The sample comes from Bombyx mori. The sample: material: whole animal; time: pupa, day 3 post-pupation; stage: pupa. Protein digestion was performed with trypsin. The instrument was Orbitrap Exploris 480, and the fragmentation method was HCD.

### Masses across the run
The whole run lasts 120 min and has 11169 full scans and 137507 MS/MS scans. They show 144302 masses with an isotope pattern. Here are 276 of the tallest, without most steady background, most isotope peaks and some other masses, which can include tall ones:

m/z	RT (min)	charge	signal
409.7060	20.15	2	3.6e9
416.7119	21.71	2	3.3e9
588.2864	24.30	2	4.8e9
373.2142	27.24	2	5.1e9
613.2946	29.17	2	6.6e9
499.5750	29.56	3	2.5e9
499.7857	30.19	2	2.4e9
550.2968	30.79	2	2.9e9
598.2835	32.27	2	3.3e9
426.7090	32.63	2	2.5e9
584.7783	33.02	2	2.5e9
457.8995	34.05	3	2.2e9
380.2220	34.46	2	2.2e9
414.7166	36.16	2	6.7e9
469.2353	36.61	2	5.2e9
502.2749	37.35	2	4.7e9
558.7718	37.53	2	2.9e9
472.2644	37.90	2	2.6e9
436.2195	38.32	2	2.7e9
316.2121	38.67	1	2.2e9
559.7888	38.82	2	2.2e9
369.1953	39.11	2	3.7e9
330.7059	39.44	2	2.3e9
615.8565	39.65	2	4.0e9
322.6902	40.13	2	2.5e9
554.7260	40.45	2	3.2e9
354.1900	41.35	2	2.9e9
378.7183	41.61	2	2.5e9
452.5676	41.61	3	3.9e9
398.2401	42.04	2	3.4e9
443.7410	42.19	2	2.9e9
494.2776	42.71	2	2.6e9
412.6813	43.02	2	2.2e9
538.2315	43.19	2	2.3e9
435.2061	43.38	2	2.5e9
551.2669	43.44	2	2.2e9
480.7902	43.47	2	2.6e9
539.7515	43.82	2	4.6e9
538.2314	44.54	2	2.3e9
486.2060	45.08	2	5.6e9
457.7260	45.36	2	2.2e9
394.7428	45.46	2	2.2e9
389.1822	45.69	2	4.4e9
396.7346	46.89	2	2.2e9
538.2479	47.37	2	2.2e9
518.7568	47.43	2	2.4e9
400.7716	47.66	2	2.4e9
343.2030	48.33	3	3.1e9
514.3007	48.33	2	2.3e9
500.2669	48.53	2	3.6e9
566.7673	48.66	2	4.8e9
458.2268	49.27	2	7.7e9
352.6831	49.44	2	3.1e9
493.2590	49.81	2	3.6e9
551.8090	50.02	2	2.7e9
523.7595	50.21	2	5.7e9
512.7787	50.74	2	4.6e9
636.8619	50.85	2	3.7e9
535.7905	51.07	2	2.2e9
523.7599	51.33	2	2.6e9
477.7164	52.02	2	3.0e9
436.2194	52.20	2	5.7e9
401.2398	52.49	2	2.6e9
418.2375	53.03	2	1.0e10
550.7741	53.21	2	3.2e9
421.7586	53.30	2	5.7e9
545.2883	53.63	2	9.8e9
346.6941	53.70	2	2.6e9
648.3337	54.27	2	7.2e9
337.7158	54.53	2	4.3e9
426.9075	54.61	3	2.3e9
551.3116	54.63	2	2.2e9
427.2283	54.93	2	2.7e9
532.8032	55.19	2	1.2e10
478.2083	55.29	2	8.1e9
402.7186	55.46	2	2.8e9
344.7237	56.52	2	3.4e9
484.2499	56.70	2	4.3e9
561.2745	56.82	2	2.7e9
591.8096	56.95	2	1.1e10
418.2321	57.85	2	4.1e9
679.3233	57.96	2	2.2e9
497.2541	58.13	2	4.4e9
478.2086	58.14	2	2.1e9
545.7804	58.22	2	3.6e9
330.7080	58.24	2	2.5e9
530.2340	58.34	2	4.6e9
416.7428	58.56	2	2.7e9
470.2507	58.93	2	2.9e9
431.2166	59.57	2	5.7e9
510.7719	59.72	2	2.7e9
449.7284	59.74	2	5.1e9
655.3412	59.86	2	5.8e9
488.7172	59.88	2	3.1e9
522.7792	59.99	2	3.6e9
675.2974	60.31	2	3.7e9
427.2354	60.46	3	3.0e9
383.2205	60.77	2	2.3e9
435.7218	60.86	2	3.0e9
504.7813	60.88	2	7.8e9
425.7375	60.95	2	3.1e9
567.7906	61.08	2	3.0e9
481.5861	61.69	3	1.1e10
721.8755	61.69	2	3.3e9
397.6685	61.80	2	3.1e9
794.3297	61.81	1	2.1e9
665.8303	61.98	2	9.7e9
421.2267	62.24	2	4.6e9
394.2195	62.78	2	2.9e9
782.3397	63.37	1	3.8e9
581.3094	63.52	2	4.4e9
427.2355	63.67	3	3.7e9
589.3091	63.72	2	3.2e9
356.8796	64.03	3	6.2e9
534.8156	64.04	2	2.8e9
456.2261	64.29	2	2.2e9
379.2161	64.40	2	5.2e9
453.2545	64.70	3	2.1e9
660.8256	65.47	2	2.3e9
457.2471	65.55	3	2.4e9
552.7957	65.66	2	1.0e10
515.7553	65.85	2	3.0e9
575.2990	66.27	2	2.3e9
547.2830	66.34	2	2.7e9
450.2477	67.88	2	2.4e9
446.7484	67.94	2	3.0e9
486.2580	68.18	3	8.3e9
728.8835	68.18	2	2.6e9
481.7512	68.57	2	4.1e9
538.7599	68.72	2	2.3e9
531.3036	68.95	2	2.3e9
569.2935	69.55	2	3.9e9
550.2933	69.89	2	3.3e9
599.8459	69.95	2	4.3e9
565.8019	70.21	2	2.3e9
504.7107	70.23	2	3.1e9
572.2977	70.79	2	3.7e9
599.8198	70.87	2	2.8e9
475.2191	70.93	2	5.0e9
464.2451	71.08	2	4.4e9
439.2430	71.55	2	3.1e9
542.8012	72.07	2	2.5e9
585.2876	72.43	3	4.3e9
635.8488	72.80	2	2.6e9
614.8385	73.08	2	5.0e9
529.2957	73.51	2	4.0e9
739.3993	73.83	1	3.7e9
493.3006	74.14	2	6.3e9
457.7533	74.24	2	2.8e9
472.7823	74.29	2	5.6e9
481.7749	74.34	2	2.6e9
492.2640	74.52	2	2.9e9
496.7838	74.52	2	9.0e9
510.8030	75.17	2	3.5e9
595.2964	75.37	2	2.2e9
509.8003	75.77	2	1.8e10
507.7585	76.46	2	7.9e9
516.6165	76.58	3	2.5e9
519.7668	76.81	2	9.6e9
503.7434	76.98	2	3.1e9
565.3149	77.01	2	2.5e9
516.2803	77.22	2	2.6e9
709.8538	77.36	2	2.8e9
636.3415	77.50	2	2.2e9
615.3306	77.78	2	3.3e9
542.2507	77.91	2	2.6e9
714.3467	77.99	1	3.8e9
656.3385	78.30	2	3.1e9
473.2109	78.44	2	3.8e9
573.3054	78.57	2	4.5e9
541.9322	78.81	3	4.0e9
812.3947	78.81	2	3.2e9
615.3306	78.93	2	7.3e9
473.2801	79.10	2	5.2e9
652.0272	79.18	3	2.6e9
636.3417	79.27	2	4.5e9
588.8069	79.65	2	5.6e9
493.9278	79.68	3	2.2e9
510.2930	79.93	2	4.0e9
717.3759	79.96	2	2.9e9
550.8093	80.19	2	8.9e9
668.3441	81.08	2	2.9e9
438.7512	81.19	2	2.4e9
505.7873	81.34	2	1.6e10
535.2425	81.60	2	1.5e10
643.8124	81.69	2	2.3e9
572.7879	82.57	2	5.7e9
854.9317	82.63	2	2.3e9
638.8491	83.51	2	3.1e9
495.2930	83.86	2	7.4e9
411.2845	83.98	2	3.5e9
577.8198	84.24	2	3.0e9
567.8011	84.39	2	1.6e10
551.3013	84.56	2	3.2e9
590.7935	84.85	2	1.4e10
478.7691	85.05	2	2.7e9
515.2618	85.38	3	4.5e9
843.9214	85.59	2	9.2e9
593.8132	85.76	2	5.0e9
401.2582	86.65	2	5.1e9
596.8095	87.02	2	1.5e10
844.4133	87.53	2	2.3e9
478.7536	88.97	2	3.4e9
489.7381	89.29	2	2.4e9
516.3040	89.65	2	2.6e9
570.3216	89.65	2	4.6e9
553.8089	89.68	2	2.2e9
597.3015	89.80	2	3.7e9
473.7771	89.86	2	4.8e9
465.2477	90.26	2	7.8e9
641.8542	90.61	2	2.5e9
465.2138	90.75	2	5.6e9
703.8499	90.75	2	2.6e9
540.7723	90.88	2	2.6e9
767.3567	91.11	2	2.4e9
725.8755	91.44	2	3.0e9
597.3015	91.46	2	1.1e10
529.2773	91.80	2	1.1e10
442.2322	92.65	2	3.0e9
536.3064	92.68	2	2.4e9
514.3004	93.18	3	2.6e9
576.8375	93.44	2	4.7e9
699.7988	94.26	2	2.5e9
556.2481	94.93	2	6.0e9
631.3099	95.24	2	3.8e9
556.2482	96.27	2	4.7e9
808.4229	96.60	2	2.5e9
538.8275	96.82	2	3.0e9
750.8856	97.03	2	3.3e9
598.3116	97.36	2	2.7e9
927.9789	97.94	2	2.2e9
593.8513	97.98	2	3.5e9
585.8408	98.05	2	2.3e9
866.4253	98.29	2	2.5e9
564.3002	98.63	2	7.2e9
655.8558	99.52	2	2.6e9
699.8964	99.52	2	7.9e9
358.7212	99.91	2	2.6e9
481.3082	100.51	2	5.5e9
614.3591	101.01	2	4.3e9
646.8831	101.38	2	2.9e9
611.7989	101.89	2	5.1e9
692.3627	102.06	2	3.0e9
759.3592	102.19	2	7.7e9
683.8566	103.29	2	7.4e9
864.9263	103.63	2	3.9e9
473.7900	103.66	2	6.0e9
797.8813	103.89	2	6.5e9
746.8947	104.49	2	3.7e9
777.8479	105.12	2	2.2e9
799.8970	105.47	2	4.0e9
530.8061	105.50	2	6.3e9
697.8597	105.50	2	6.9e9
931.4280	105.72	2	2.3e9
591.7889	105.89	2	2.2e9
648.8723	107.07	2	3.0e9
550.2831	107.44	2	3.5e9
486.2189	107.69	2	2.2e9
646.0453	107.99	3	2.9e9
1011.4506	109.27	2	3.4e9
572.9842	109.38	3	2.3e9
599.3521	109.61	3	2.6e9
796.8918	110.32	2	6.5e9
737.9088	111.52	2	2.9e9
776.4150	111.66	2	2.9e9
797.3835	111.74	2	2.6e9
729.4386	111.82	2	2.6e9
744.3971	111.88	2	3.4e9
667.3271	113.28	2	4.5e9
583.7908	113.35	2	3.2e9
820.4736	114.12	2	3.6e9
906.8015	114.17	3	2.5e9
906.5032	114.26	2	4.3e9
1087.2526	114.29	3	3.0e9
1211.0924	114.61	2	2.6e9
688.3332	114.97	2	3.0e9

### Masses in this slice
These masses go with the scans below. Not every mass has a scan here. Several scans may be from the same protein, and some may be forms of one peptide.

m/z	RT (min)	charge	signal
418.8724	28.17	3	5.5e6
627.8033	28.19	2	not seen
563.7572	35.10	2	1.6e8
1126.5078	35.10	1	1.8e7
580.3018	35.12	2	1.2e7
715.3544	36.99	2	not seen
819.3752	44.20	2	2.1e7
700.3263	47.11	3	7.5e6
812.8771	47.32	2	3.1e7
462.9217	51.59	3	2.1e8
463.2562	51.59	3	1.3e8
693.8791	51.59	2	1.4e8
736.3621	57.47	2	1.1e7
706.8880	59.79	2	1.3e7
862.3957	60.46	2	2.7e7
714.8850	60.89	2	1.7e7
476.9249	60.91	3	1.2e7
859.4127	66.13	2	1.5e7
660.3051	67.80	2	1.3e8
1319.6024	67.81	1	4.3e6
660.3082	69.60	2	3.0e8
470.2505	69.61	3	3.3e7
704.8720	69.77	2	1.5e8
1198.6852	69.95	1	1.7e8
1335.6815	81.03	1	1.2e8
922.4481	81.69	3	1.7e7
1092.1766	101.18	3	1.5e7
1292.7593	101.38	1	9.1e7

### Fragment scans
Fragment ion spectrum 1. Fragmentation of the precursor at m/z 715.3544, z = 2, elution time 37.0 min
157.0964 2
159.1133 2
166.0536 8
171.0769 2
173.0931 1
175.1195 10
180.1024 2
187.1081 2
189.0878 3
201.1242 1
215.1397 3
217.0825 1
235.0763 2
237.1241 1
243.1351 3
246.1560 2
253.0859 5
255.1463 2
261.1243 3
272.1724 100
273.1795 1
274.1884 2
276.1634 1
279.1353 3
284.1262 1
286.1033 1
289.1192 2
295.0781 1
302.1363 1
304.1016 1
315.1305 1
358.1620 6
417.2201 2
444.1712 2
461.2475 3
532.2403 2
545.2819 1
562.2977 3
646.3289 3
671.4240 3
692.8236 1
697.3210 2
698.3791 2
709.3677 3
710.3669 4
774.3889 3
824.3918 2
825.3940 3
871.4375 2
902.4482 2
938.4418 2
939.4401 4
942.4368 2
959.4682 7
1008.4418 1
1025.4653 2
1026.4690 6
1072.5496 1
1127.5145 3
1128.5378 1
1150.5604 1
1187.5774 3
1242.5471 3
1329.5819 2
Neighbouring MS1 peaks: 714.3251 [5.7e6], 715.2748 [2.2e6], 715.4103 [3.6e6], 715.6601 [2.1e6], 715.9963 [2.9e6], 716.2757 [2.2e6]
Interpretation: LEDLGQQTQNQR
Match probability: 99%
From: Uncharacterized protein (A0A8R2M5H8)
Fragment ions: 175.1195 = y1, 959.4682 = y8, 358.1620 = b3, 774.3889 = y6, 646.3289 = y5, 243.1351 = b2, 1187.5774 = y10, 215.1397 = a2, 902.4482 = y7, 942.4368 = y8-NH3, 417.2201 = y3, 545.2819 = y4, 1072.5496 = y9
Apparently also in the isolation window: VSDTSNDFTGQTR, 2+, precursor 714.33. Ions: 187.1081 = b2, 302.1363 = b3, 461.2475 = y4, 562.2977 = y5, 709.3677 = y6, 824.3918 = y7, 938.4418 = y8, 1025.4653 = y9

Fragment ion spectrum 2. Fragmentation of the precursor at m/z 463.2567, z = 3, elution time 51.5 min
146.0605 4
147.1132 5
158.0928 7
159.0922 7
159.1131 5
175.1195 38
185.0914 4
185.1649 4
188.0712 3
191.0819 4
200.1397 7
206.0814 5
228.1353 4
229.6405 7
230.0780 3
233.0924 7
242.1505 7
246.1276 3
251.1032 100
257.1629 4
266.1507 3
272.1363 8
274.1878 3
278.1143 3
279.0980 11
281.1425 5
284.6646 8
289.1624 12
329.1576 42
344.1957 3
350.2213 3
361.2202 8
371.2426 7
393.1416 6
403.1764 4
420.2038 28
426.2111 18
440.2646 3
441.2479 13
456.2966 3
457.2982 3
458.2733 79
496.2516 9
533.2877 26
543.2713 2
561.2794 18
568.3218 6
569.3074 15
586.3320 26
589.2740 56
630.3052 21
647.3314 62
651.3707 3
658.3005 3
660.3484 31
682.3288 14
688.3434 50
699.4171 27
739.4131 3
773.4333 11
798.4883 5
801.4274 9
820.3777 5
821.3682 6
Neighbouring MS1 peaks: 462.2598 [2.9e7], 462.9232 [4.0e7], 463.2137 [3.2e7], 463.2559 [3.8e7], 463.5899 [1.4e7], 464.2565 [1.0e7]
Interpretation: RGDPYVIQPSVR selected as M+1
Match probability: 99%
From: Uncharacterized protein (A0A8R2M5H8)
Fragment ions: 458.2733 = y4, 589.2740 = b5, 688.3434 = b6, 329.1576 = b3, 175.1195 = y1, 660.3484 = a6, 699.4171 = y6, 586.3320 = y5, 426.2111 = b4, 561.2794 = a5, 569.3074 = y5-NH3, 441.2479 = y4-NH3, 773.4333 = a7, 801.4274 = b7, 284.6646 = y5-H2O^2, 361.2202 = y3, 242.1505 = internal IQ, 158.0928 = y1-NH3, 229.6405 = y4^2, 568.3218 = y5-H2O, 798.4883 = y7, 257.1629 = y2-NH3, 185.0914 = internal PS, 274.1878 = y2, 440.2646 = y4-H2O, 344.1957 = y3-NH3

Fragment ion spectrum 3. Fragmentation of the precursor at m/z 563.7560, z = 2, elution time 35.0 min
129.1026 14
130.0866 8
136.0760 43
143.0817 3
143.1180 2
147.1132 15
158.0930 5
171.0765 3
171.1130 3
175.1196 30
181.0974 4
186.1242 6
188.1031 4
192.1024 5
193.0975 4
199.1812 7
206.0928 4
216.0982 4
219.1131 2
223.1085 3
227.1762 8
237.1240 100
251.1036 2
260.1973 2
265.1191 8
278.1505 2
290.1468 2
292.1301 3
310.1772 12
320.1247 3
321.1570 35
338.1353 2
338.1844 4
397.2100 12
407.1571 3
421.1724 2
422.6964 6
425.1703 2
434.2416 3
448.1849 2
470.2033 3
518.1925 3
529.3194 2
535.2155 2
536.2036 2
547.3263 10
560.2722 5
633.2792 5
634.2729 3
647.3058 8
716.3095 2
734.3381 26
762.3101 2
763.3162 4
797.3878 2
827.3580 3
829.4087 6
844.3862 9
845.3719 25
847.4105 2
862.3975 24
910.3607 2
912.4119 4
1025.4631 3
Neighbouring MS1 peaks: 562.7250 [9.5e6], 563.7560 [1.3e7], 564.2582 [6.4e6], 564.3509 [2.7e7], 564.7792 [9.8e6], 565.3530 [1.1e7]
Interpretation: TYQSSYSYK
Match probability: 99%
From: Uncharacterized protein (A0A8R2M5H8)
Fragment ions: 237.1240 = a2, 136.0760 = immonium Y, 734.3381 = y6, 845.3719 = y7-NH3, 862.3975 = y7, 147.1132 = y1, 129.1026 = y1-H2O, 397.2100 = y3, 310.1772 = y2, 844.3862 = y7-H2O, 265.1191 = b2, 647.3058 = y5, 130.0866 = y1-NH3, 422.6964 = y7-H2O^2, 560.2722 = y4, 188.1031 = internal QS-CO, 216.0982 = internal QS, 292.1301 = internal YQ, 1025.4631 = y8, 320.1247 = internal SSY-H2O, 223.1085 = internal SY-CO, 251.1036 = internal SY, 338.1353 = internal SSY, 425.1703 = internal SSYS

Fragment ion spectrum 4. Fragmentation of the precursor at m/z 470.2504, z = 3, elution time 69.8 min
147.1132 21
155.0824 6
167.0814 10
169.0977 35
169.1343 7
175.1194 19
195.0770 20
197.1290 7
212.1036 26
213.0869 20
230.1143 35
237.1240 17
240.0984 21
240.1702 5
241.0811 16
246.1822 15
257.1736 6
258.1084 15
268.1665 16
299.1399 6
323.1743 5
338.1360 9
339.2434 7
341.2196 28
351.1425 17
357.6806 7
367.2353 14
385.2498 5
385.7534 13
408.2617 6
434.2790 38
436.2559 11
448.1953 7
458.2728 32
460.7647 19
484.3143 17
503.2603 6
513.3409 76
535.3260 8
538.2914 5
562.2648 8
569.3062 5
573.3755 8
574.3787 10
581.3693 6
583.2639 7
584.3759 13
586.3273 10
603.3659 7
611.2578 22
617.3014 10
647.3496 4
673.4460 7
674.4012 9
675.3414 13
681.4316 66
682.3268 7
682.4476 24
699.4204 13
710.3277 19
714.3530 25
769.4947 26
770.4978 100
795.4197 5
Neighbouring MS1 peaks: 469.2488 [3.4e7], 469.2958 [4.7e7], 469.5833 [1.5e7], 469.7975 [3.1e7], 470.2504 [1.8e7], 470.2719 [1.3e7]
Interpretation: RGDPYVIQPSVR + a sodium ion in place of a proton (+21.982 Da) (site open)
Match probability: 40%
From: Uncharacterized protein (A0A8R2M5H8), if the peptide is right
Fragment ions: 458.2728 = y4, 611.2578 = b5, 175.1194 = y1, 710.3277 = b6, 351.1425 = b3, 699.4204 = y6, 586.3273 = y5, 583.2639 = a5, 448.1953 = b4, 569.3062 = y5-NH3

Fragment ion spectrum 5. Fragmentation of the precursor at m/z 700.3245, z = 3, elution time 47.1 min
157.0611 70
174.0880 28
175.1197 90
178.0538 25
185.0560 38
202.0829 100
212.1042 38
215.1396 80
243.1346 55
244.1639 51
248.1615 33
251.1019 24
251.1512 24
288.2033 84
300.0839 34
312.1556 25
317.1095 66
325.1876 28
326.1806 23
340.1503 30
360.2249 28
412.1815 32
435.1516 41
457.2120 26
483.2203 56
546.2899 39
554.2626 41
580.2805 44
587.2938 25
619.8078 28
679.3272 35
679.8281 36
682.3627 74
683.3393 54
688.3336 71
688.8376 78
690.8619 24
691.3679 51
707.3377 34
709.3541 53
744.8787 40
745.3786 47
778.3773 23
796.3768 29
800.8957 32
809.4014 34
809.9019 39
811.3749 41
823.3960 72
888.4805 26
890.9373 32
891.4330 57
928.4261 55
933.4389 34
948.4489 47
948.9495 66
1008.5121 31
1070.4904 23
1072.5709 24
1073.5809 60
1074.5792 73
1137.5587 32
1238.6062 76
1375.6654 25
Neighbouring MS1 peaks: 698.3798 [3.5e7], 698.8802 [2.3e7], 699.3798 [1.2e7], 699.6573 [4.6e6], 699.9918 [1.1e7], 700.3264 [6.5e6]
Interpretation: LESFGQQTHHHWNSFSR selected as M+1
Match probability: 90%
From: Uncharacterized protein (A0A8R2M5H8)
Fragment ions: 175.1197 = y1, 215.1396 = a2, 928.4261 = y15^2, 243.1346 = b2, 811.3749 = y13^2, 933.4389 = y7, 796.3768 = y6, 312.1556 = b3-H2O, 1070.4904 = y8

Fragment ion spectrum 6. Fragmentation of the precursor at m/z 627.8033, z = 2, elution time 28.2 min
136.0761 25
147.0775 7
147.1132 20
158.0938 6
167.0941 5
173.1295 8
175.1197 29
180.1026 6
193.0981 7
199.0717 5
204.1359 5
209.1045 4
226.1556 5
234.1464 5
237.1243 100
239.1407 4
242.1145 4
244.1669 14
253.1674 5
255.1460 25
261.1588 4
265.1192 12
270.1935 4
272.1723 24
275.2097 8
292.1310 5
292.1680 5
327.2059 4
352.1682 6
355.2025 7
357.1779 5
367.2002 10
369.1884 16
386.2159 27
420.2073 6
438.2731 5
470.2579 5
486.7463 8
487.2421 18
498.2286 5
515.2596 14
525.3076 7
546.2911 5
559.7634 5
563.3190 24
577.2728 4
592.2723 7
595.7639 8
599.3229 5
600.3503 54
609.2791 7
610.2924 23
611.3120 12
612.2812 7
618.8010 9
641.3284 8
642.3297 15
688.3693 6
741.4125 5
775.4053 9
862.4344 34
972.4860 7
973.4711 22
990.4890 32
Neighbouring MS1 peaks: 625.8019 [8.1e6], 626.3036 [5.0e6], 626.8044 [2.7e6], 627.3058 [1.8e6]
Compared with scan 3, this peptide measures about 128.09 Da heavier. Recurring here: scan 3's b2 and y1. Moved by the same mass: scan 3's y2 to 438.2731 (y3 here), y3 to 525.3076 (y4 here), y4 to 688.3693 (y5 here), y5 to 775.4053 (y6 here), y6 to 862.4344 (y7 here).
Interpretation: TYQSSYSYKK
Match probability: 99%
From: Uncharacterized protein (A0A8R2M5H8)
Fragment ions: 237.1243 = a2, 862.4344 = y7, 990.4890 = y8, 136.0761 = immonium Y, 973.4711 = y8-NH3, 147.1132 = y1, 487.2421 = y8-NH3^2, 265.1192 = b2, 618.8010 = p-H2O^2, 775.4053 = y6, 486.7463 = y8-H2O^2, 275.2097 = y2, 525.3076 = y4, 972.4860 = y8-H2O, 688.3693 = y5, 292.1680 = internal YK, 438.2731 = y3, 292.1310 = internal YQ

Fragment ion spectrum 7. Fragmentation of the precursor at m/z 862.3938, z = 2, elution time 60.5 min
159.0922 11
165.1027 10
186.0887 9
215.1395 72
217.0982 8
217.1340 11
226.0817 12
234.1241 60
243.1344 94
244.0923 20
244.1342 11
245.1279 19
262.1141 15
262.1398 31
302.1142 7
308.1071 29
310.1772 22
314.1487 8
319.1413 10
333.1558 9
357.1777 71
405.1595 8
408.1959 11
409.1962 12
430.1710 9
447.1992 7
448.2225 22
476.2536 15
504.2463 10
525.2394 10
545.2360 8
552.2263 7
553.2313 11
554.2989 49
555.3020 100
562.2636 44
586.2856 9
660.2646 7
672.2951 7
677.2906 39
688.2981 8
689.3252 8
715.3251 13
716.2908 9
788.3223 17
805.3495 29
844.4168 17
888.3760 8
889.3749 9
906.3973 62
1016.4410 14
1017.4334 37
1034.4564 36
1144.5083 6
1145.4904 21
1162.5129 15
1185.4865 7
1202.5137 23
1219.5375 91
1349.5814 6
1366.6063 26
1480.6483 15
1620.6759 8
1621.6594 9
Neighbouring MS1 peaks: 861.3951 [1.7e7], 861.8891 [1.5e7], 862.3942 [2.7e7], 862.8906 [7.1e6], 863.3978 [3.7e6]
Interpretation: LENFGQQTQDNWDK selected as M+1
Match probability: 99%
From: Uncharacterized protein (A0A8R2M5H8)
Fragment ions: 243.1344 = b2, 1219.5375 = y10, 215.1395 = a2, 357.1777 = b3, 906.3973 = y7, 562.2636 = y4, 677.2906 = y5, 1017.4334 = y8-NH3, 1034.4564 = y8, 262.1398 = y2, 805.3495 = y6, 1366.6063 = y11, 1202.5137 = y10-NH3, 448.2225 = y3, 1145.4904 = y9-NH3, 244.0923 = internal EN, 788.3223 = y6-NH3, 1480.6483 = y12, 476.2536 = a4, 1162.5129 = y9, 1016.4410 = y8-H2O, 226.0817 = internal EN-H2O, 159.0922 = immonium W, 319.1413 = internal NFG, 504.2463 = b4, 333.1558 = internal FGQ, 186.0887 = internal GQ, 889.3749 = y7-NH3, 689.3252 = b6, 314.1487 = internal GQQ, 545.2360 = y4-NH3, 447.1992 = internal NFGQ, 660.2646 = y5-NH3, 302.1142 = internal WD, 672.2951 = b6-NH3, 1349.5814 = y11-NH3

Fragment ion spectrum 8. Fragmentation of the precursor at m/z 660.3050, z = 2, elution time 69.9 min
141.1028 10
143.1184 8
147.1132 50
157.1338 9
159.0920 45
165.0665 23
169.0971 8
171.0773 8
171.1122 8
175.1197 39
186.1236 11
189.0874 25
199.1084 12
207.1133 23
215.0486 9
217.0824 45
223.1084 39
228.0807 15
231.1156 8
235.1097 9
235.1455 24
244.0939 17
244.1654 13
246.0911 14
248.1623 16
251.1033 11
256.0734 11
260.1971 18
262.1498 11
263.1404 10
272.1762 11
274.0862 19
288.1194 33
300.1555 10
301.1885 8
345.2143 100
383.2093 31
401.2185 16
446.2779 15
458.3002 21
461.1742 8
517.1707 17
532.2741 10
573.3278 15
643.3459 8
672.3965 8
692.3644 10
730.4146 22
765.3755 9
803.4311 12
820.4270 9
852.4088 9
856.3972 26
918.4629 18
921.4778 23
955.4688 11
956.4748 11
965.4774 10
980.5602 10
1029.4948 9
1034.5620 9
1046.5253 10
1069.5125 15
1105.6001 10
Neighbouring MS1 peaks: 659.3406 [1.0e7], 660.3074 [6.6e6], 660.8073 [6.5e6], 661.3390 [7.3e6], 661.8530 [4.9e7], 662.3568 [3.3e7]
Interpretation: SYNVNQYFER
Match probability: 90%
From: Uncharacterized protein (A0A8R2M5H8)
Fragment ions: 175.1197 = y1, 223.1084 = a2, 856.3972 = y6, 1069.5125 = y8, 956.4748 = y7 M+1, 251.1033 = b2, 955.4688 = y7

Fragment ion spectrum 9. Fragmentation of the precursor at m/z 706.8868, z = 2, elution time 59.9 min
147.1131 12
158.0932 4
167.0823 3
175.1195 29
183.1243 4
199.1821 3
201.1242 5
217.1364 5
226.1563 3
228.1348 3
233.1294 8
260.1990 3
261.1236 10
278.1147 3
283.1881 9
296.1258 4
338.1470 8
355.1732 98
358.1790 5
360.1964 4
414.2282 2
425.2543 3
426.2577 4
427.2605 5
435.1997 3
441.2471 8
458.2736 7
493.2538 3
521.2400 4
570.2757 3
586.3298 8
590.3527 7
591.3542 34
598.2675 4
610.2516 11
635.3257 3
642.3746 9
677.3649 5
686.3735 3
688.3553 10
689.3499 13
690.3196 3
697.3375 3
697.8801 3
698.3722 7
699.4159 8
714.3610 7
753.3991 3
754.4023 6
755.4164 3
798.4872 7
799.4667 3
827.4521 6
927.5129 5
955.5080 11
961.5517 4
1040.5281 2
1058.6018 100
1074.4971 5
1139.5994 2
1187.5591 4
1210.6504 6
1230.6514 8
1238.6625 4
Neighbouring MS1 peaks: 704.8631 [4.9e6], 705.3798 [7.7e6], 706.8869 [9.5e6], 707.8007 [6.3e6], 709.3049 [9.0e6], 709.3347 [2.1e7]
Interpretation: (+26)-RGDPYVIQPSVR
Match probability: 90%
From: Uncharacterized protein (A0A8R2M5H8)
Fragment ions: 1058.6018 = y9, 355.1732 = b3, 175.1195 = y1, 955.5080 = b8, 261.1236 = internal PY, 699.4159 = y6, 586.3298 = y5, 338.1470 = b3-NH3, 441.2471 = y4-NH3, 233.1294 = internal PY-CO, 1230.6514 = y11, 458.2736 = y4, 698.3722 = p-NH3^2, 798.4872 = y7, 714.3610 = b6, 827.4521 = b7, 927.5129 = a8, 961.5517 = y8, 183.1243 = b1, 1238.6625 = b11, 598.2675 = b5-NH3, 158.0932 = y1-NH3, 697.3375 = b6-NH3, 435.1997 = b4-NH3, 697.8801 = p-H2O^2, 1139.5994 = b10, 414.2282 = b7^2

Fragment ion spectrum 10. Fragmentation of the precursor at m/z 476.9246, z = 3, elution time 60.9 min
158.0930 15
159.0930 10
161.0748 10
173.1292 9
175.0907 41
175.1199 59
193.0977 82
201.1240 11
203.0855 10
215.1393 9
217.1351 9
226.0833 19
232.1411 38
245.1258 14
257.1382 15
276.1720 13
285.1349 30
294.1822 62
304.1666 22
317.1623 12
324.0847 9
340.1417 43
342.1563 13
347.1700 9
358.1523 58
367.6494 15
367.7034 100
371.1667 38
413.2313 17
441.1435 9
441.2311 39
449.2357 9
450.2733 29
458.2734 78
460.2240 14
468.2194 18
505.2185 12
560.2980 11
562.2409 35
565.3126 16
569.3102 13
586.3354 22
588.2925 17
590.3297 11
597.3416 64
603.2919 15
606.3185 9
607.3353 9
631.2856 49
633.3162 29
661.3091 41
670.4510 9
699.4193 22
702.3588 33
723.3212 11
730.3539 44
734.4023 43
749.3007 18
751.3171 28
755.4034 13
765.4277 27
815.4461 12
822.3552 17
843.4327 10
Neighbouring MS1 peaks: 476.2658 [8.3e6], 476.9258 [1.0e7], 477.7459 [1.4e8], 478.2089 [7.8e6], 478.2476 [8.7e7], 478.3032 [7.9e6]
Against scan 9, the neutral mass is about 15.99 Da heavier. The peaks in common include that scan's y1, y4, y5 and y6. Moved by the same mass: that scan's b3 to 371.1667, b6 to 730.3539, b7 to 843.4327.
Interpretation: (ac)-RGDPYVIQPSVR
Match probability: 75%
From: Uncharacterized protein (A0A8R2M5H8), if the peptide is right
Fragment ions: 458.2734 = y4, 175.1199 = y1, 631.2856 = b5, 730.3539 = b6, 371.1667 = b3, 702.3588 = a6, 699.4193 = y6, 586.3354 = y5, 468.2194 = b4, 603.2919 = a5, 158.0930 = y1-NH3, 569.3102 = y5-NH3, 815.4461 = a7, 843.4327 = b7

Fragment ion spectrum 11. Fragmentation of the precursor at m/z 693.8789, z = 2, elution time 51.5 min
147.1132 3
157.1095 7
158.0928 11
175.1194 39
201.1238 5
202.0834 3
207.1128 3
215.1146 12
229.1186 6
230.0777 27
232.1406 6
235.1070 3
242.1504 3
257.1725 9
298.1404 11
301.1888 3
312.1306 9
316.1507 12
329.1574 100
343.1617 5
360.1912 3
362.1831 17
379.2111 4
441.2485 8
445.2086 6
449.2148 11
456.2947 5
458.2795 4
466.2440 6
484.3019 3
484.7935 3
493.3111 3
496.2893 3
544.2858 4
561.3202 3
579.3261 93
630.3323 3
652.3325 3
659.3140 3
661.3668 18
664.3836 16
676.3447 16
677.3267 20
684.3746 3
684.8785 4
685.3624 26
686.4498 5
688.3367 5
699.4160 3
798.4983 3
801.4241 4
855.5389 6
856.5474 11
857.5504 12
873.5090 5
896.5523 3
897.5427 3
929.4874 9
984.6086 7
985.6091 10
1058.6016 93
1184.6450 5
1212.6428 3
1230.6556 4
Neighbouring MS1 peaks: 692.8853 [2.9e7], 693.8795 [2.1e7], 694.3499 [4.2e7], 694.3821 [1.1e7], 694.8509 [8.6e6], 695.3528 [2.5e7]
Relative to scan 9, the neutral mass is about 26.02 Da lighter. Recurring here: scan 9's y1, y4, y6, y9 and y11. Shifted by that mass: scan 9's b3 to 329.1574, b6 to 688.3367, b7 to 801.4241, b8 to 929.4874, b11 to 1212.6428.
Interpretation: RGDPYVIQPSVR
Match probability: 99%
From: Uncharacterized protein (A0A8R2M5H8)
Fragment ions: 329.1574 = b3, 1058.6016 = y9, 175.1194 = y1, 685.3624 = p-NH3^2, 158.0928 = y1-NH3, 929.4874 = b8, 312.1306 = b3-NH3, 441.2485 = y4-NH3, 157.1095 = y1-H2O, 688.3367 = b6, 1184.6450 = a11, 684.8785 = p-H2O^2, 458.2795 = y4, 801.4241 = b7, 1230.6556 = y11, 699.4160 = y6, 360.1912 = internal PYV, 1212.6428 = b11, 242.1504 = internal IQ

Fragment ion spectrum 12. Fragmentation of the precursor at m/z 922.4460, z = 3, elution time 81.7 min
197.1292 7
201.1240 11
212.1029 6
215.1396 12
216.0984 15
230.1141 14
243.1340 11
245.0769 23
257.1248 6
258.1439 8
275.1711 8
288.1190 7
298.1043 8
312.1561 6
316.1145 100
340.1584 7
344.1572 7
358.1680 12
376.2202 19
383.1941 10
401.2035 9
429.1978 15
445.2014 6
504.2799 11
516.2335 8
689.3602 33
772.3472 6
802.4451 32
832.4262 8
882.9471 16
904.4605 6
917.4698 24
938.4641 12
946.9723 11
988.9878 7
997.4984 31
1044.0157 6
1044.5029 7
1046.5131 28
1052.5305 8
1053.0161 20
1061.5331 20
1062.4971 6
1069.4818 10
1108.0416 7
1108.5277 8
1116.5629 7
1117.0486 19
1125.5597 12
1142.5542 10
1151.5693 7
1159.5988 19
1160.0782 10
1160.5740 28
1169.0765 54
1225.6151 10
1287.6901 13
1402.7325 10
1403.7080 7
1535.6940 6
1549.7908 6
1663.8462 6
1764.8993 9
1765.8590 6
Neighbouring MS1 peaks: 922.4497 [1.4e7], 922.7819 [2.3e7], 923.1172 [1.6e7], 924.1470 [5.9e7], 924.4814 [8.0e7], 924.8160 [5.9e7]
Interpretation: ADELSQQTQTNFDKLEDLGQQTQK
Match probability: 99%
From: Uncharacterized protein (A0A8R2M5H8)
Fragment ions: 316.1145 = b3, 1169.0765 = y20^2, 689.3602 = y6, 802.4451 = y7, 997.4984 = y17^2, 1046.5131 = y9, 1160.5740 = y20-NH3^2, 917.4698 = y8, 245.0769 = internal DE, 1053.0161 = y18-NH3^2, 1061.5331 = y18^2, 1159.5988 = y10, 376.2202 = y3, 1117.0486 = y19-NH3^2, 882.9471 = y15^2, 429.1978 = b4, 216.0984 = internal SQ, 230.1141 = internal QT, 1287.6901 = y11, 938.4641 = y16-NH3^2, 215.1396 = internal EL-CO, 1125.5597 = y19^2, 201.1240 = internal LS, 504.2799 = y4, 243.1340 = internal EL, 946.9723 = y16^2, 1225.6151 = y21^2, 1402.7325 = y12, 1160.0782 = y20-H2O^2, 1764.8993 = y15, 401.2035 = a4, 275.1711 = y2, 1052.5305 = y18-H2O^2, 516.2335 = b5, 832.4262 = y14^2, 298.1043 = b3-H2O, 258.1439 = y2-NH3, 344.1572 = internal SQQ, 988.9878 = y17-NH3^2, 288.1190 = a3, 1116.5629 = y19-H2O^2, 1663.8462 = y14, 257.1248 = internal QQ, 1549.7908 = y13, 212.1029 = internal QT-H2O, 772.3472 = b7

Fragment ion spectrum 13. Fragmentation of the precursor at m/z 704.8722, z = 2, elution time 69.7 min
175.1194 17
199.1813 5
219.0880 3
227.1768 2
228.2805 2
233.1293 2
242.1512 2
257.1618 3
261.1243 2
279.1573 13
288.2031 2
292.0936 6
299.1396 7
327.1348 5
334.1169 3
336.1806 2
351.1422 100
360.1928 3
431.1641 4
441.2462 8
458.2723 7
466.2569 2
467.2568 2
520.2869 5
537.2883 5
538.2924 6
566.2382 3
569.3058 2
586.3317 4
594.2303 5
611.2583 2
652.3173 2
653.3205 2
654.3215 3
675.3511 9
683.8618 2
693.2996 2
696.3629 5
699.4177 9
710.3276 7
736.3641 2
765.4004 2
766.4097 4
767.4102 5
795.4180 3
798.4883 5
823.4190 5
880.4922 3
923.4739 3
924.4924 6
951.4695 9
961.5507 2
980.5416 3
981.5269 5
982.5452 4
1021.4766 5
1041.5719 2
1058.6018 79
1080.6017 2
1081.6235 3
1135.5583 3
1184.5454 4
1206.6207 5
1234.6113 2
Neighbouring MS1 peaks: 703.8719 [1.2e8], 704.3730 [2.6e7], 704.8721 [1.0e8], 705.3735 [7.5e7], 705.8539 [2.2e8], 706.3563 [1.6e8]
Relative to scan 11, this peptide measures about 21.99 Da heavier. Recurring here: that scan's y1, y4, y6 and y9. Shifted by that mass: that scan's b3 to 351.1422, b6 to 710.3276, b7 to 823.4190, b8 to 951.4695, b11 to 1234.6113.
Interpretation: RGDPYVIQPSVR with a sodium ion in place of a proton (+21.982 Da) (unlocalised)
Match probability: 90%
From: Uncharacterized protein (A0A8R2M5H8)
Fragment ions: 351.1422 = b3, 1058.6018 = y9, 175.1194 = y1, 951.4695 = b8, 699.4177 = y6, 441.2462 = y4-NH3, 458.2723 = y4, 710.3276 = b6, 292.0936 = internal GD(na)P, 798.4883 = y7, 823.4190 = b7, 696.3629 = p-NH3^2, 594.2303 = b5-NH3, 586.3317 = y5, 431.1641 = b4-NH3, 334.1169 = b3-NH3, 360.1928 = internal PYV, 923.4739 = a8, 257.1618 = y2-NH3, 1135.5583 = b10, 795.4180 = a7, 693.2996 = b6-NH3, 569.3058 = y5-NH3, 1234.6113 = b11, 961.5507 = y8, 261.1243 = internal PY, 611.2583 = b5, 1041.5719 = y9-NH3, 233.1293 = internal PY-CO, 242.1512 = internal IQ

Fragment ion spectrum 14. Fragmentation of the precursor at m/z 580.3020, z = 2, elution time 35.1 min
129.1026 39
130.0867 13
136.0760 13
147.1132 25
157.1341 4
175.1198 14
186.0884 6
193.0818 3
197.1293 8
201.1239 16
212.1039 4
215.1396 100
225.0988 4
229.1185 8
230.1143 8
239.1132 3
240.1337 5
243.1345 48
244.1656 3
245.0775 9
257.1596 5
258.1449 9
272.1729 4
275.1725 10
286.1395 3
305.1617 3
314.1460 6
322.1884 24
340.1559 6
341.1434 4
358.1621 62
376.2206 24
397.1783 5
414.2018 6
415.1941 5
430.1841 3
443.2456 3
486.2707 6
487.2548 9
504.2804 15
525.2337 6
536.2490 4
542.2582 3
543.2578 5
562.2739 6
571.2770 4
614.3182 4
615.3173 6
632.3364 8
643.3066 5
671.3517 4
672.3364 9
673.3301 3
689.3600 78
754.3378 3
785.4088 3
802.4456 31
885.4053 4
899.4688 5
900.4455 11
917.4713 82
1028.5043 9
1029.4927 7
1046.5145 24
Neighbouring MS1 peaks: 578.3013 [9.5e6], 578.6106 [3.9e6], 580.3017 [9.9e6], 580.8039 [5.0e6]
Compared with scan 12, this peptide measures about 1605.73 Da lighter. Recurring here: that scan's y2, y3, y4, y6, y7, y8 and y9.
Interpretation: LEDLGQQTQK
Match probability: 99%
From: Uncharacterized protein (A0A8R2M5H8)
Fragment ions: 215.1396 = a2, 917.4713 = y8, 689.3600 = y6, 358.1621 = b3, 243.1345 = b2, 129.1026 = y1-H2O, 802.4456 = y7, 147.1132 = y1, 1046.5145 = y9, 376.2206 = y3, 201.1239 = internal DL-CO, 504.2804 = y4, 130.0867 = y1-NH3, 900.4455 = y8-NH3, 275.1725 = y2, 245.0775 = internal ED, 487.2548 = y4-NH3, 1028.5043 = y9-H2O, 672.3364 = y6-NH3, 258.1449 = y2-NH3, 230.1143 = internal QT, 632.3364 = y5, 229.1185 = internal DL, 1029.4927 = y9-NH3, 486.2707 = y4-H2O, 414.2018 = internal DLGQ, 314.1460 = internal GQQ, 615.3173 = y5-NH3, 186.0884 = internal GQ, 257.1596 = y2-H2O, 899.4688 = y8-H2O, 415.1941 = internal GQQT, 212.1039 = internal QT-H2O, 671.3517 = y6-H2O, 286.1395 = internal DLG

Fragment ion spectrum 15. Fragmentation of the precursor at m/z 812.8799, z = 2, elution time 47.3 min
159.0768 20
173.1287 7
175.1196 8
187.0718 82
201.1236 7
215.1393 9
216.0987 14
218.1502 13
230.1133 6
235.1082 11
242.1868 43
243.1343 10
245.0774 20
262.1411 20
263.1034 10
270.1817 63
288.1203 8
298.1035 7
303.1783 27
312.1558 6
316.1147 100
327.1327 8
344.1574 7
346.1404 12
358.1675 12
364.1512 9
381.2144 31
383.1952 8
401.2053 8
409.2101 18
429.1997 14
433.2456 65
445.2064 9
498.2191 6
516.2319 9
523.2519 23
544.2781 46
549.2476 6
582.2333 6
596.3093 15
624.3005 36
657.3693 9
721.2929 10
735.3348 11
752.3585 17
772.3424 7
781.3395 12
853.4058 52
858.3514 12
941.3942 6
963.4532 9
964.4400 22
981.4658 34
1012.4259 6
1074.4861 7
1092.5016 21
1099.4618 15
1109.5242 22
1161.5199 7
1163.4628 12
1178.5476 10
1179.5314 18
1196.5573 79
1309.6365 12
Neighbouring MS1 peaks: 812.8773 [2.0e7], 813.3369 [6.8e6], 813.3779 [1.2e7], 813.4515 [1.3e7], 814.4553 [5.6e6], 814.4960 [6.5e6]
Compared with scan 12, this peptide measures about 1140.57 Da lighter. The peaks in common include that scan's b3, b4, b5 and b7. Moved by the same mass: that scan's y13 to 409.2101 (y3 here).
Interpretation: ADELSQQTQTNFDK
Match probability: 99%
From: Uncharacterized protein (A0A8R2M5H8)
Fragment ions: 316.1147 = b3, 187.0718 = b2, 1196.5573 = y10, 853.4058 = y7, 624.3005 = y5, 981.4658 = y8, 523.2519 = y4, 964.4400 = y8-NH3, 1109.5242 = y9, 1092.5016 = y9-NH3, 245.0774 = internal DE, 159.0768 = a2, 262.1411 = y2, 409.2101 = y3, 1179.5314 = y10-NH3, 752.3585 = y6, 216.0987 = internal SQ, 429.1997 = b4, 1309.6365 = y11, 235.1082 = internal FD-CO, 735.3348 = y6-NH3, 263.1034 = internal FD, 243.1343 = internal EL, 1178.5476 = y10-H2O, 445.2064 = internal SQQT, 215.1393 = internal EL-CO, 963.4532 = y8-H2O, 516.2319 = b5, 288.1203 = a3, 401.2053 = a4, 201.1236 = internal LS, 173.1287 = internal LS-CO, 344.1574 = internal SQQ, 298.1035 = b3-H2O, 772.3424 = b7, 230.1133 = internal QT, 498.2191 = b5-H2O

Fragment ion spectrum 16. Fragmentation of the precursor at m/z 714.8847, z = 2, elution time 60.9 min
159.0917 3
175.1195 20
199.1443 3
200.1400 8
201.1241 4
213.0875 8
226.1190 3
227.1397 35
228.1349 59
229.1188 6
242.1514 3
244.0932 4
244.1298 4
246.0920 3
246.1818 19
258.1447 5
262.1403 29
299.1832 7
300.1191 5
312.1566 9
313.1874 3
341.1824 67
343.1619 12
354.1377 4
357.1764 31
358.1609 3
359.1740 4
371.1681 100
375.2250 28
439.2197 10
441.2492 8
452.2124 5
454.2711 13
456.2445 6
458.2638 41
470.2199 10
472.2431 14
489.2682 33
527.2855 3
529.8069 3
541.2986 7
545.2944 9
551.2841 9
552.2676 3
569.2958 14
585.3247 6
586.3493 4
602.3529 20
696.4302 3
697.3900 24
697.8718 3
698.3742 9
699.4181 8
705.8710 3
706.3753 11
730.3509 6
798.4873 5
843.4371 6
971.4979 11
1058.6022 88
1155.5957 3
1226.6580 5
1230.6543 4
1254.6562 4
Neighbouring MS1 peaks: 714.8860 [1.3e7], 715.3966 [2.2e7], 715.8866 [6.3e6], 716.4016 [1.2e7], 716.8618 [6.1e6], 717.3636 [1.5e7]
Against scan 11, this peptide measures about 42.01 Da heavier. The peaks in common include that scan's y1, y6, y9 and y11. Shifted by that mass: scan 11's b3 to 371.1681, b6 to 730.3509, b7 to 843.4371, b8 to 971.4979, b11 to 1254.6562.
Interpretation: (ac)-RGDPYVIQPSVR
Match probability: 85%
From: Uncharacterized protein (A0A8R2M5H8)
Fragment ions: 371.1681 = b3, 1058.6022 = y9, 175.1195 = y1, 706.3753 = p-NH3^2, 971.4979 = b8, 699.4181 = y6, 441.2492 = y4-NH3, 843.4371 = b7, 730.3509 = b6, 798.4873 = y7, 1226.6580 = a11, 354.1377 = b3-NH3, 1230.6543 = y11, 1254.6562 = b11, 1155.5957 = b10, 529.8069 = y9^2

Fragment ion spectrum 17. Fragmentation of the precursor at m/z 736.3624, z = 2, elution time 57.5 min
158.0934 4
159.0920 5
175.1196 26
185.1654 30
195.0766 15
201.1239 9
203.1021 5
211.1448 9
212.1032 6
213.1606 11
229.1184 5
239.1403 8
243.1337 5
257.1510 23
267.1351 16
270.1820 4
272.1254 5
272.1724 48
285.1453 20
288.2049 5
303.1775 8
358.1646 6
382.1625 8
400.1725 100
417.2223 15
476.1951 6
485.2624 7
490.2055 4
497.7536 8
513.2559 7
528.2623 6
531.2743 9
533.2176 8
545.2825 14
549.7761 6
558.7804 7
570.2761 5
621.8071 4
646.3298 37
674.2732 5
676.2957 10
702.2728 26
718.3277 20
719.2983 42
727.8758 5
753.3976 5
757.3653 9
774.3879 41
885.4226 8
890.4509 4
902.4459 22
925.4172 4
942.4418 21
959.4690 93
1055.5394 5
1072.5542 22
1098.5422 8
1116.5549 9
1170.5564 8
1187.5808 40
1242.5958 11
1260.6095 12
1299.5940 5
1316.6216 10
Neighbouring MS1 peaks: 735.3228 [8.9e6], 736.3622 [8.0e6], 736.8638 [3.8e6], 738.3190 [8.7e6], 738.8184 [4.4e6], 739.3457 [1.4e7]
Compared with scan 1, the neutral mass is about 42.02 Da heavier. Shared peaks include scan 1's y3, y4, y5, y6, y7, y8, y9 and y10. Shifted by that mass: scan 1's b2 to 285.1453, b3 to 400.1725.
Interpretation: (ac)-LEDLGQQTQNQR
Match probability: 80%
From: Uncharacterized protein (A0A8R2M5H8), if the peptide is right
Fragment ions: 400.1725 = b3, 959.4690 = y8, 774.3879 = y6, 1187.5808 = y10, 646.3298 = y5, 175.1196 = y1, 257.1510 = a2, 902.4459 = y7, 1072.5542 = y9, 942.4418 = y8-NH3, 285.1453 = b2, 267.1351 = b2-H2O, 417.2223 = y3, 545.2825 = y4, 1316.6216 = y11, 757.3653 = y6-NH3, 201.1239 = internal DL-CO, 885.4226 = y7-NH3, 303.1775 = y2, 382.1625 = b3-H2O, 1170.5564 = y10-NH3, 485.2624 = a4, 513.2559 = b4, 358.1646 = internal EDL, 570.2761 = b5, 229.1184 = internal DL, 1299.5940 = y11-NH3, 158.0934 = y1-NH3

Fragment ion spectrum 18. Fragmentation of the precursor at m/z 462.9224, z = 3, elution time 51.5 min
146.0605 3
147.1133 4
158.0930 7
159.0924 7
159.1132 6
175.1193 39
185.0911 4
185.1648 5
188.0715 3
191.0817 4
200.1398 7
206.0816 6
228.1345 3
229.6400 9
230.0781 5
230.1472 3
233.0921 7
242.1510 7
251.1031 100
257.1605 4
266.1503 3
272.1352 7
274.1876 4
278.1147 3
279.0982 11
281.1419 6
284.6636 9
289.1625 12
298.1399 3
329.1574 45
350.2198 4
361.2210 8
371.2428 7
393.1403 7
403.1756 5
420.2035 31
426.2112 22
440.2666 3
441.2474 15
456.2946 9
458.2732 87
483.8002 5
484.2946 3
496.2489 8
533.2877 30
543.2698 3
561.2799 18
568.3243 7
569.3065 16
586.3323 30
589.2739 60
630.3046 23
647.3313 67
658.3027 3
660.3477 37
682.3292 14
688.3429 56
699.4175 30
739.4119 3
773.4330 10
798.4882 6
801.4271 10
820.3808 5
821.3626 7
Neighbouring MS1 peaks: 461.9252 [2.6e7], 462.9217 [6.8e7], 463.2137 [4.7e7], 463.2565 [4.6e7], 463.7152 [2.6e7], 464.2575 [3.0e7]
Same neutral mass as scan 11, at another charge and at about the same time. Recurring here: that scan's b3, b6, b7, y1, y4 and y6.
Interpretation: RGDPYVIQPSVR
Match probability: 99%
From: Uncharacterized protein (A0A8R2M5H8)
Fragment ions: 458.2732 = y4, 589.2739 = b5, 688.3429 = b6, 329.1574 = b3, 175.1193 = y1, 660.3477 = a6, 586.3323 = y5, 699.4175 = y6, 426.2112 = b4, 561.2799 = a5, 569.3065 = y5-NH3, 441.2474 = y4-NH3, 773.4330 = a7, 801.4271 = b7, 284.6636 = y5-H2O^2, 229.6400 = y4^2, 361.2210 = y3, 568.3243 = y5-H2O, 242.1510 = internal IQ, 158.0930 = y1-NH3, 798.4882 = y7, 257.1605 = y2-NH3, 185.0911 = internal PS, 274.1876 = y2, 440.2666 = y4-H2O

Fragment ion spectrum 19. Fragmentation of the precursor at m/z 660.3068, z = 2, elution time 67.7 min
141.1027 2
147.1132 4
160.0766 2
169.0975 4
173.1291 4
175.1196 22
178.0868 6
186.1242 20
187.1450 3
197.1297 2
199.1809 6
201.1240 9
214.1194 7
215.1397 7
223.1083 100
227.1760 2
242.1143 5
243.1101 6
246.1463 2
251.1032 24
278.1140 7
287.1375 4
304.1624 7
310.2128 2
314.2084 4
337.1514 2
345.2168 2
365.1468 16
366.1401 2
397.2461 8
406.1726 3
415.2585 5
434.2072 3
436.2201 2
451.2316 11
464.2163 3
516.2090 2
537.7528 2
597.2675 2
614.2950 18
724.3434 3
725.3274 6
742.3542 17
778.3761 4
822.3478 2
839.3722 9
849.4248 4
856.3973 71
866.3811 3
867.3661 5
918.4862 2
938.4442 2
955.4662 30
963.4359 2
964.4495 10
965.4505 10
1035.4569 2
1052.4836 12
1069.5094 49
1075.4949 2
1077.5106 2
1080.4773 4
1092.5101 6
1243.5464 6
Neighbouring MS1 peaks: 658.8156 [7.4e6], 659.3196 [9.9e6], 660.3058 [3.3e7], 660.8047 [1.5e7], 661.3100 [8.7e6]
The same precursor as scan 8, but 2 min earlier. Shared peaks include scan 8's b2, y1, y6, y7 and y8.
Interpretation: SYNVNQYFER
Match probability: 99%
From: Uncharacterized protein (A0A8R2M5H8)
Fragment ions: 223.1083 = a2, 856.3973 = y6, 1069.5094 = y8, 955.4662 = y7, 251.1032 = b2, 175.1196 = y1, 186.1242 = internal NV-CO, 614.2950 = y4, 742.3542 = y5, 365.1468 = b3, 1052.4836 = y8-NH3, 451.2316 = y3, 839.3722 = y6-NH3, 214.1194 = internal NV, 304.1624 = y2, 278.1140 = internal YN, 243.1101 = internal NQ, 725.3274 = y5-NH3, 287.1375 = y2-NH3, 406.1726 = internal NQY, 434.2072 = y3-NH3, 724.3434 = y5-H2O, 464.2163 = b4, 597.2675 = y4-NH3, 337.1514 = a3, 938.4442 = y7-NH3, 436.2201 = a4

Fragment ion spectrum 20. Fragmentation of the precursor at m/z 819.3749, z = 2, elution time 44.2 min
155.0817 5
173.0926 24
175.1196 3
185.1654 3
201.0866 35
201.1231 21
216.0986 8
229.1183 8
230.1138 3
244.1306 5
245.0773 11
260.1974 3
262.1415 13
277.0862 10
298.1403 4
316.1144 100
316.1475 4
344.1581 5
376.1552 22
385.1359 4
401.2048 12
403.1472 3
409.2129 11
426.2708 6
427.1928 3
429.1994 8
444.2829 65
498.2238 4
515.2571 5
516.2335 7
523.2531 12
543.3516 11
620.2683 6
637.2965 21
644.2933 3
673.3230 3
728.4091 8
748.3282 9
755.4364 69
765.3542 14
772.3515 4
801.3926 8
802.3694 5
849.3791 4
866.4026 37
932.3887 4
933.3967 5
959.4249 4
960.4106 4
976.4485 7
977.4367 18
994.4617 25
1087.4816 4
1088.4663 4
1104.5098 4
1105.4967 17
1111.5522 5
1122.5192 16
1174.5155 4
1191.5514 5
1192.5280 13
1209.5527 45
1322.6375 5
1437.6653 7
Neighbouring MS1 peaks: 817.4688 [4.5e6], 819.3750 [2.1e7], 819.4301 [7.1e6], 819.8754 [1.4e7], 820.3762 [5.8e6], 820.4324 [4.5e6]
Interpretation: AEDLSQQTQNNFDK
Match probability: 99%
From: Uncharacterized protein (A0A8R2M5H8)
Fragment ions: 316.1144 = b3, 1209.5527 = y10, 866.4026 = y7, 201.0866 = b2, 994.4617 = y8, 173.0926 = a2, 637.2965 = y5, 201.1231 = internal LS, 977.4367 = y8-NH3, 1105.4967 = y9-NH3, 1122.5192 = y9, 765.3542 = y6, 262.1415 = y2, 1192.5280 = y10-NH3, 523.2531 = y4, 401.2048 = a4, 409.2129 = y3, 245.0773 = internal ED, 748.3282 = y6-NH3, 216.0986 = internal SQ, 229.1183 = internal DL, 429.1994 = b4, 516.2335 = b5, 976.4485 = y8-H2O, 1437.6653 = y12, 620.2683 = y5-NH3, 1322.6375 = y11, 244.1306 = y2-H2O, 344.1581 = internal SQQ, 1191.5514 = y10-H2O, 849.3791 = y7-NH3, 498.2238 = b5-H2O, 1104.5098 = y9-H2O, 772.3515 = b7, 644.2933 = b6, 230.1138 = internal QT

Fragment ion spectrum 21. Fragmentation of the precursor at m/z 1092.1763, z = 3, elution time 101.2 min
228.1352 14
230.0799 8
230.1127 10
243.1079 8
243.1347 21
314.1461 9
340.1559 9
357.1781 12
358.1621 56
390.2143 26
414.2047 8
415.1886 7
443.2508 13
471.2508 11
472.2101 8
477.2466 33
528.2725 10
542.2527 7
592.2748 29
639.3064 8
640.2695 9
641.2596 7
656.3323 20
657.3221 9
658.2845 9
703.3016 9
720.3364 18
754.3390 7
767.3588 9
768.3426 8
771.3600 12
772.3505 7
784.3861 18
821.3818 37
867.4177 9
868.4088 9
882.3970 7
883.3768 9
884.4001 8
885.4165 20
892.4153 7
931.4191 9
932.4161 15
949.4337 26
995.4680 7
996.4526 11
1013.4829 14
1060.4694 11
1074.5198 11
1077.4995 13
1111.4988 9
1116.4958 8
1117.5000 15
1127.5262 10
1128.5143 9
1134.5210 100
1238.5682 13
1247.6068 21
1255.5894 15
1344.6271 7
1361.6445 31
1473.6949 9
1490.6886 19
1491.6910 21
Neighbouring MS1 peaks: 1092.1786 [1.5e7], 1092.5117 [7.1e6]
Interpretation: LEDLGQQTQNQWDNLENLGQQTQDSWGK selected as M+1
Match probability: 98%
From: Uncharacterized protein (A0A8R2M5H8)
Fragment ions: 1134.5210 = y10, 358.1621 = b3, 821.3818 = y7, 477.2466 = y4, 1361.6445 = y12, 592.2748 = y5, 390.2143 = y3, 949.4337 = y8, 243.1347 = b2, 1247.6068 = y11, 1491.6910 = y13 M+1, 656.3323 = b6, 1490.6886 = y13, 784.3861 = b7, 720.3364 = y6, 1255.5894 = b11, 932.4161 = y8-NH3, 1117.5000 = y10-NH3, 1013.4829 = b9, 228.1352 = internal NL, 1077.4995 = y9, 443.2508 = a4, 1238.5682 = b11-NH3, 357.1781 = internal NLE, 471.2508 = b4, 996.4526 = b9-NH3, 1060.4694 = y9-NH3, 1127.5262 = b10, 230.1127 = internal QT, 528.2725 = b5, 867.4177 = b8-H2O, 931.4191 = y8-H2O, 868.4088 = b8-NH3, 314.1461 = internal GQQ, 767.3588 = b7-NH3, 703.3016 = y6-NH3, 340.1559 = b3-H2O, 639.3064 = b6-NH3, 243.1079 = internal QN, 1116.4958 = y10-H2O, 230.0799 = internal DN, 1344.6271 = y12-NH3, 995.4680 = b9-H2O

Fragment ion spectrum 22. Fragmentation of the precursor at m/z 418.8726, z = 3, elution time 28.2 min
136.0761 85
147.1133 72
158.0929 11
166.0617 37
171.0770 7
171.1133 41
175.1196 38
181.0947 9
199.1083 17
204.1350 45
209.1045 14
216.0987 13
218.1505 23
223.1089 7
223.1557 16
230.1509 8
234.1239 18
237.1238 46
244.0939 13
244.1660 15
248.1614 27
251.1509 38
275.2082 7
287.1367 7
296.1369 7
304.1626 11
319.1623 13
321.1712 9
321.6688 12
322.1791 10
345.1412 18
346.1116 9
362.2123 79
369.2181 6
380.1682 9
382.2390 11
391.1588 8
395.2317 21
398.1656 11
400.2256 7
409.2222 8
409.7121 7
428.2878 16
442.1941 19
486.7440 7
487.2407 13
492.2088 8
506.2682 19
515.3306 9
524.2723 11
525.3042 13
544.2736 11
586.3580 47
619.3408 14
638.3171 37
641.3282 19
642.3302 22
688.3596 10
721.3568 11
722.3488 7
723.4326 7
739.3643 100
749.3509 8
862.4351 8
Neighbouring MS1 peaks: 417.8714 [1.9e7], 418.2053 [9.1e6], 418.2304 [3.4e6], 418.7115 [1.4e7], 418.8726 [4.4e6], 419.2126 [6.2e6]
Same neutral mass as scan 6, at another charge and at about the same time. Shared peaks include that scan's y1, y2, y4 and y7.
Interpretation: TYQSSYSYKK
Match probability: 98%
From: Uncharacterized protein (A0A8R2M5H8)
Fragment ions: 136.0761 = immonium Y, 147.1133 = y1, 237.1238 = a2, 525.3042 = y4, 487.2407 = y8-NH3^2, 862.4351 = y7, 275.2082 = y2, 486.7440 = y8-H2O^2

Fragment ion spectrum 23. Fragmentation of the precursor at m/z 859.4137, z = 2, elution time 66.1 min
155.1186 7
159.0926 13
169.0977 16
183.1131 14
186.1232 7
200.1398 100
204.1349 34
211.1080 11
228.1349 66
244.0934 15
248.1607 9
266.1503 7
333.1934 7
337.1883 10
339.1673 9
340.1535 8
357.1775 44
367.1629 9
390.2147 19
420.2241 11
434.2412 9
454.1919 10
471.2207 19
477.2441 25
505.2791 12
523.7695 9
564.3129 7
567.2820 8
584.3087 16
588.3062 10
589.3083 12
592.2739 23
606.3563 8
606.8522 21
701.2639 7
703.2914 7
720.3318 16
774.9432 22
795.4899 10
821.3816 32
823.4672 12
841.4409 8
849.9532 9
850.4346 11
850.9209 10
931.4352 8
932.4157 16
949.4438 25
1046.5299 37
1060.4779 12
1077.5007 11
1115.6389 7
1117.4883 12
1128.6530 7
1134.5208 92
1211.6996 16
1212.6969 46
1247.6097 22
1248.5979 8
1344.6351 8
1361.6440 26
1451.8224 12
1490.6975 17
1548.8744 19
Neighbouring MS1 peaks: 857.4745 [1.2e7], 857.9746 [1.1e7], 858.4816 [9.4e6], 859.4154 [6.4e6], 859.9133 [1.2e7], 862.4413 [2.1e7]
Interpretation: NLENLGQQTQDSWGK
Match probability: 99%
From: Uncharacterized protein (A0A8R2M5H8)
Fragment ions: 200.1398 = a2, 1134.5208 = y10, 228.1349 = b2, 357.1775 = b3, 204.1349 = y2, 821.3816 = y7, 1361.6440 = y12, 949.4438 = y8, 477.2441 = y4, 592.2739 = y5, 1247.6097 = y11, 471.2207 = b4, 390.2147 = y3, 1490.6975 = y13, 584.3087 = b5, 932.4157 = y8-NH3, 720.3318 = y6, 244.0934 = internal EN, 159.0926 = immonium W, 1117.4883 = y10-NH3, 1060.4779 = y9-NH3, 1077.5007 = y9, 211.1080 = b2-NH3, 454.1919 = b4-NH3, 339.1673 = b3-H2O, 567.2820 = b5-NH3, 931.4352 = y8-H2O, 340.1535 = b3-NH3, 186.1232 = y2-H2O

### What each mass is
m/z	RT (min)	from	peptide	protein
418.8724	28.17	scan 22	TYQSSYSYKK	Uncharacterized protein (A0A8R2M5H8)
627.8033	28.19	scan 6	TYQSSYSYKK	Uncharacterized protein (A0A8R2M5H8)
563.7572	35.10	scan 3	TYQSSYSYK	Uncharacterized protein (A0A8R2M5H8)
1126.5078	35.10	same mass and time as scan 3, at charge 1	TYQSSYSYK	Uncharacterized protein (A0A8R2M5H8)
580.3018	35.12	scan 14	LEDLGQQTQK	Uncharacterized protein (A0A8R2M5H8)
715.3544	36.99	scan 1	LEDLGQQTQNQR	Uncharacterized protein (A0A8R2M5H8)
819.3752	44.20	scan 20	AEDLSQQTQNNFDK	Uncharacterized protein (A0A8R2M5H8)
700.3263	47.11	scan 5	LESFGQQTHHHWNSFSR selected as M+1	Uncharacterized protein (A0A8R2M5H8)
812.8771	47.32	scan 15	ADELSQQTQTNFDK	Uncharacterized protein (A0A8R2M5H8)
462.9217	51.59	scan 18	RGDPYVIQPSVR	Uncharacterized protein (A0A8R2M5H8)
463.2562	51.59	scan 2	RGDPYVIQPSVR selected as M+1	Uncharacterized protein (A0A8R2M5H8)
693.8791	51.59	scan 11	RGDPYVIQPSVR	Uncharacterized protein (A0A8R2M5H8)
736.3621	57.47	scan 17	(ac)-LEDLGQQTQNQR (uncertain)	Uncharacterized protein (A0A8R2M5H8), if the peptide is right
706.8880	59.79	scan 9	(+26)-RGDPYVIQPSVR	Uncharacterized protein (A0A8R2M5H8)
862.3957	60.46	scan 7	LENFGQQTQDNWDK selected as M+1	Uncharacterized protein (A0A8R2M5H8)
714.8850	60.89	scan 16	(ac)-RGDPYVIQPSVR	Uncharacterized protein (A0A8R2M5H8)
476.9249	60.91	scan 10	(ac)-RGDPYVIQPSVR (uncertain)	Uncharacterized protein (A0A8R2M5H8), if the peptide is right
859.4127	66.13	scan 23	NLENLGQQTQDSWGK	Uncharacterized protein (A0A8R2M5H8)
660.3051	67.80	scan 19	SYNVNQYFER	Uncharacterized protein (A0A8R2M5H8)
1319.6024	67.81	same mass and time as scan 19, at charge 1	SYNVNQYFER	Uncharacterized protein (A0A8R2M5H8)
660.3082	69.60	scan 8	SYNVNQYFER	Uncharacterized protein (A0A8R2M5H8)
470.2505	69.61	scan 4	RGDPYVIQPSVR and a sodium ion in place of a proton (+21.982 Da), position not fixed by the fragments (only a guess)	Uncharacterized protein (A0A8R2M5H8), if the peptide is right
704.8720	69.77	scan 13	RGDPYVIQPSVR, carrying a sodium ion in place of a proton (+21.982 Da) at an undetermined site	Uncharacterized protein (A0A8R2M5H8)
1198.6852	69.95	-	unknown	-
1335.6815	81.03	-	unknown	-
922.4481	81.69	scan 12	ADELSQQTQTNFDKLEDLGQQTQK	Uncharacterized protein (A0A8R2M5H8)
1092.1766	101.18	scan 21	LEDLGQQTQNQWDNLENLGQQTQDSWGK selected as M+1	Uncharacterized protein (A0A8R2M5H8)
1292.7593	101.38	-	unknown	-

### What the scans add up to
- Scans 1, 2, 3, 5, 6, 7, 8, 9, 11, 12, 13, 14, 15, 16, 18, 19, 20, 21, 22 and 23: 13 peptides of Uncharacterized protein (A0A8R2M5H8). These scans cover residues 349-358, 363-374, 428-437, 466-507, 606-629, 634-645, 690-703 and 718-734 of its 1151 residues. Scans 4, 10 and 17 may belong here too.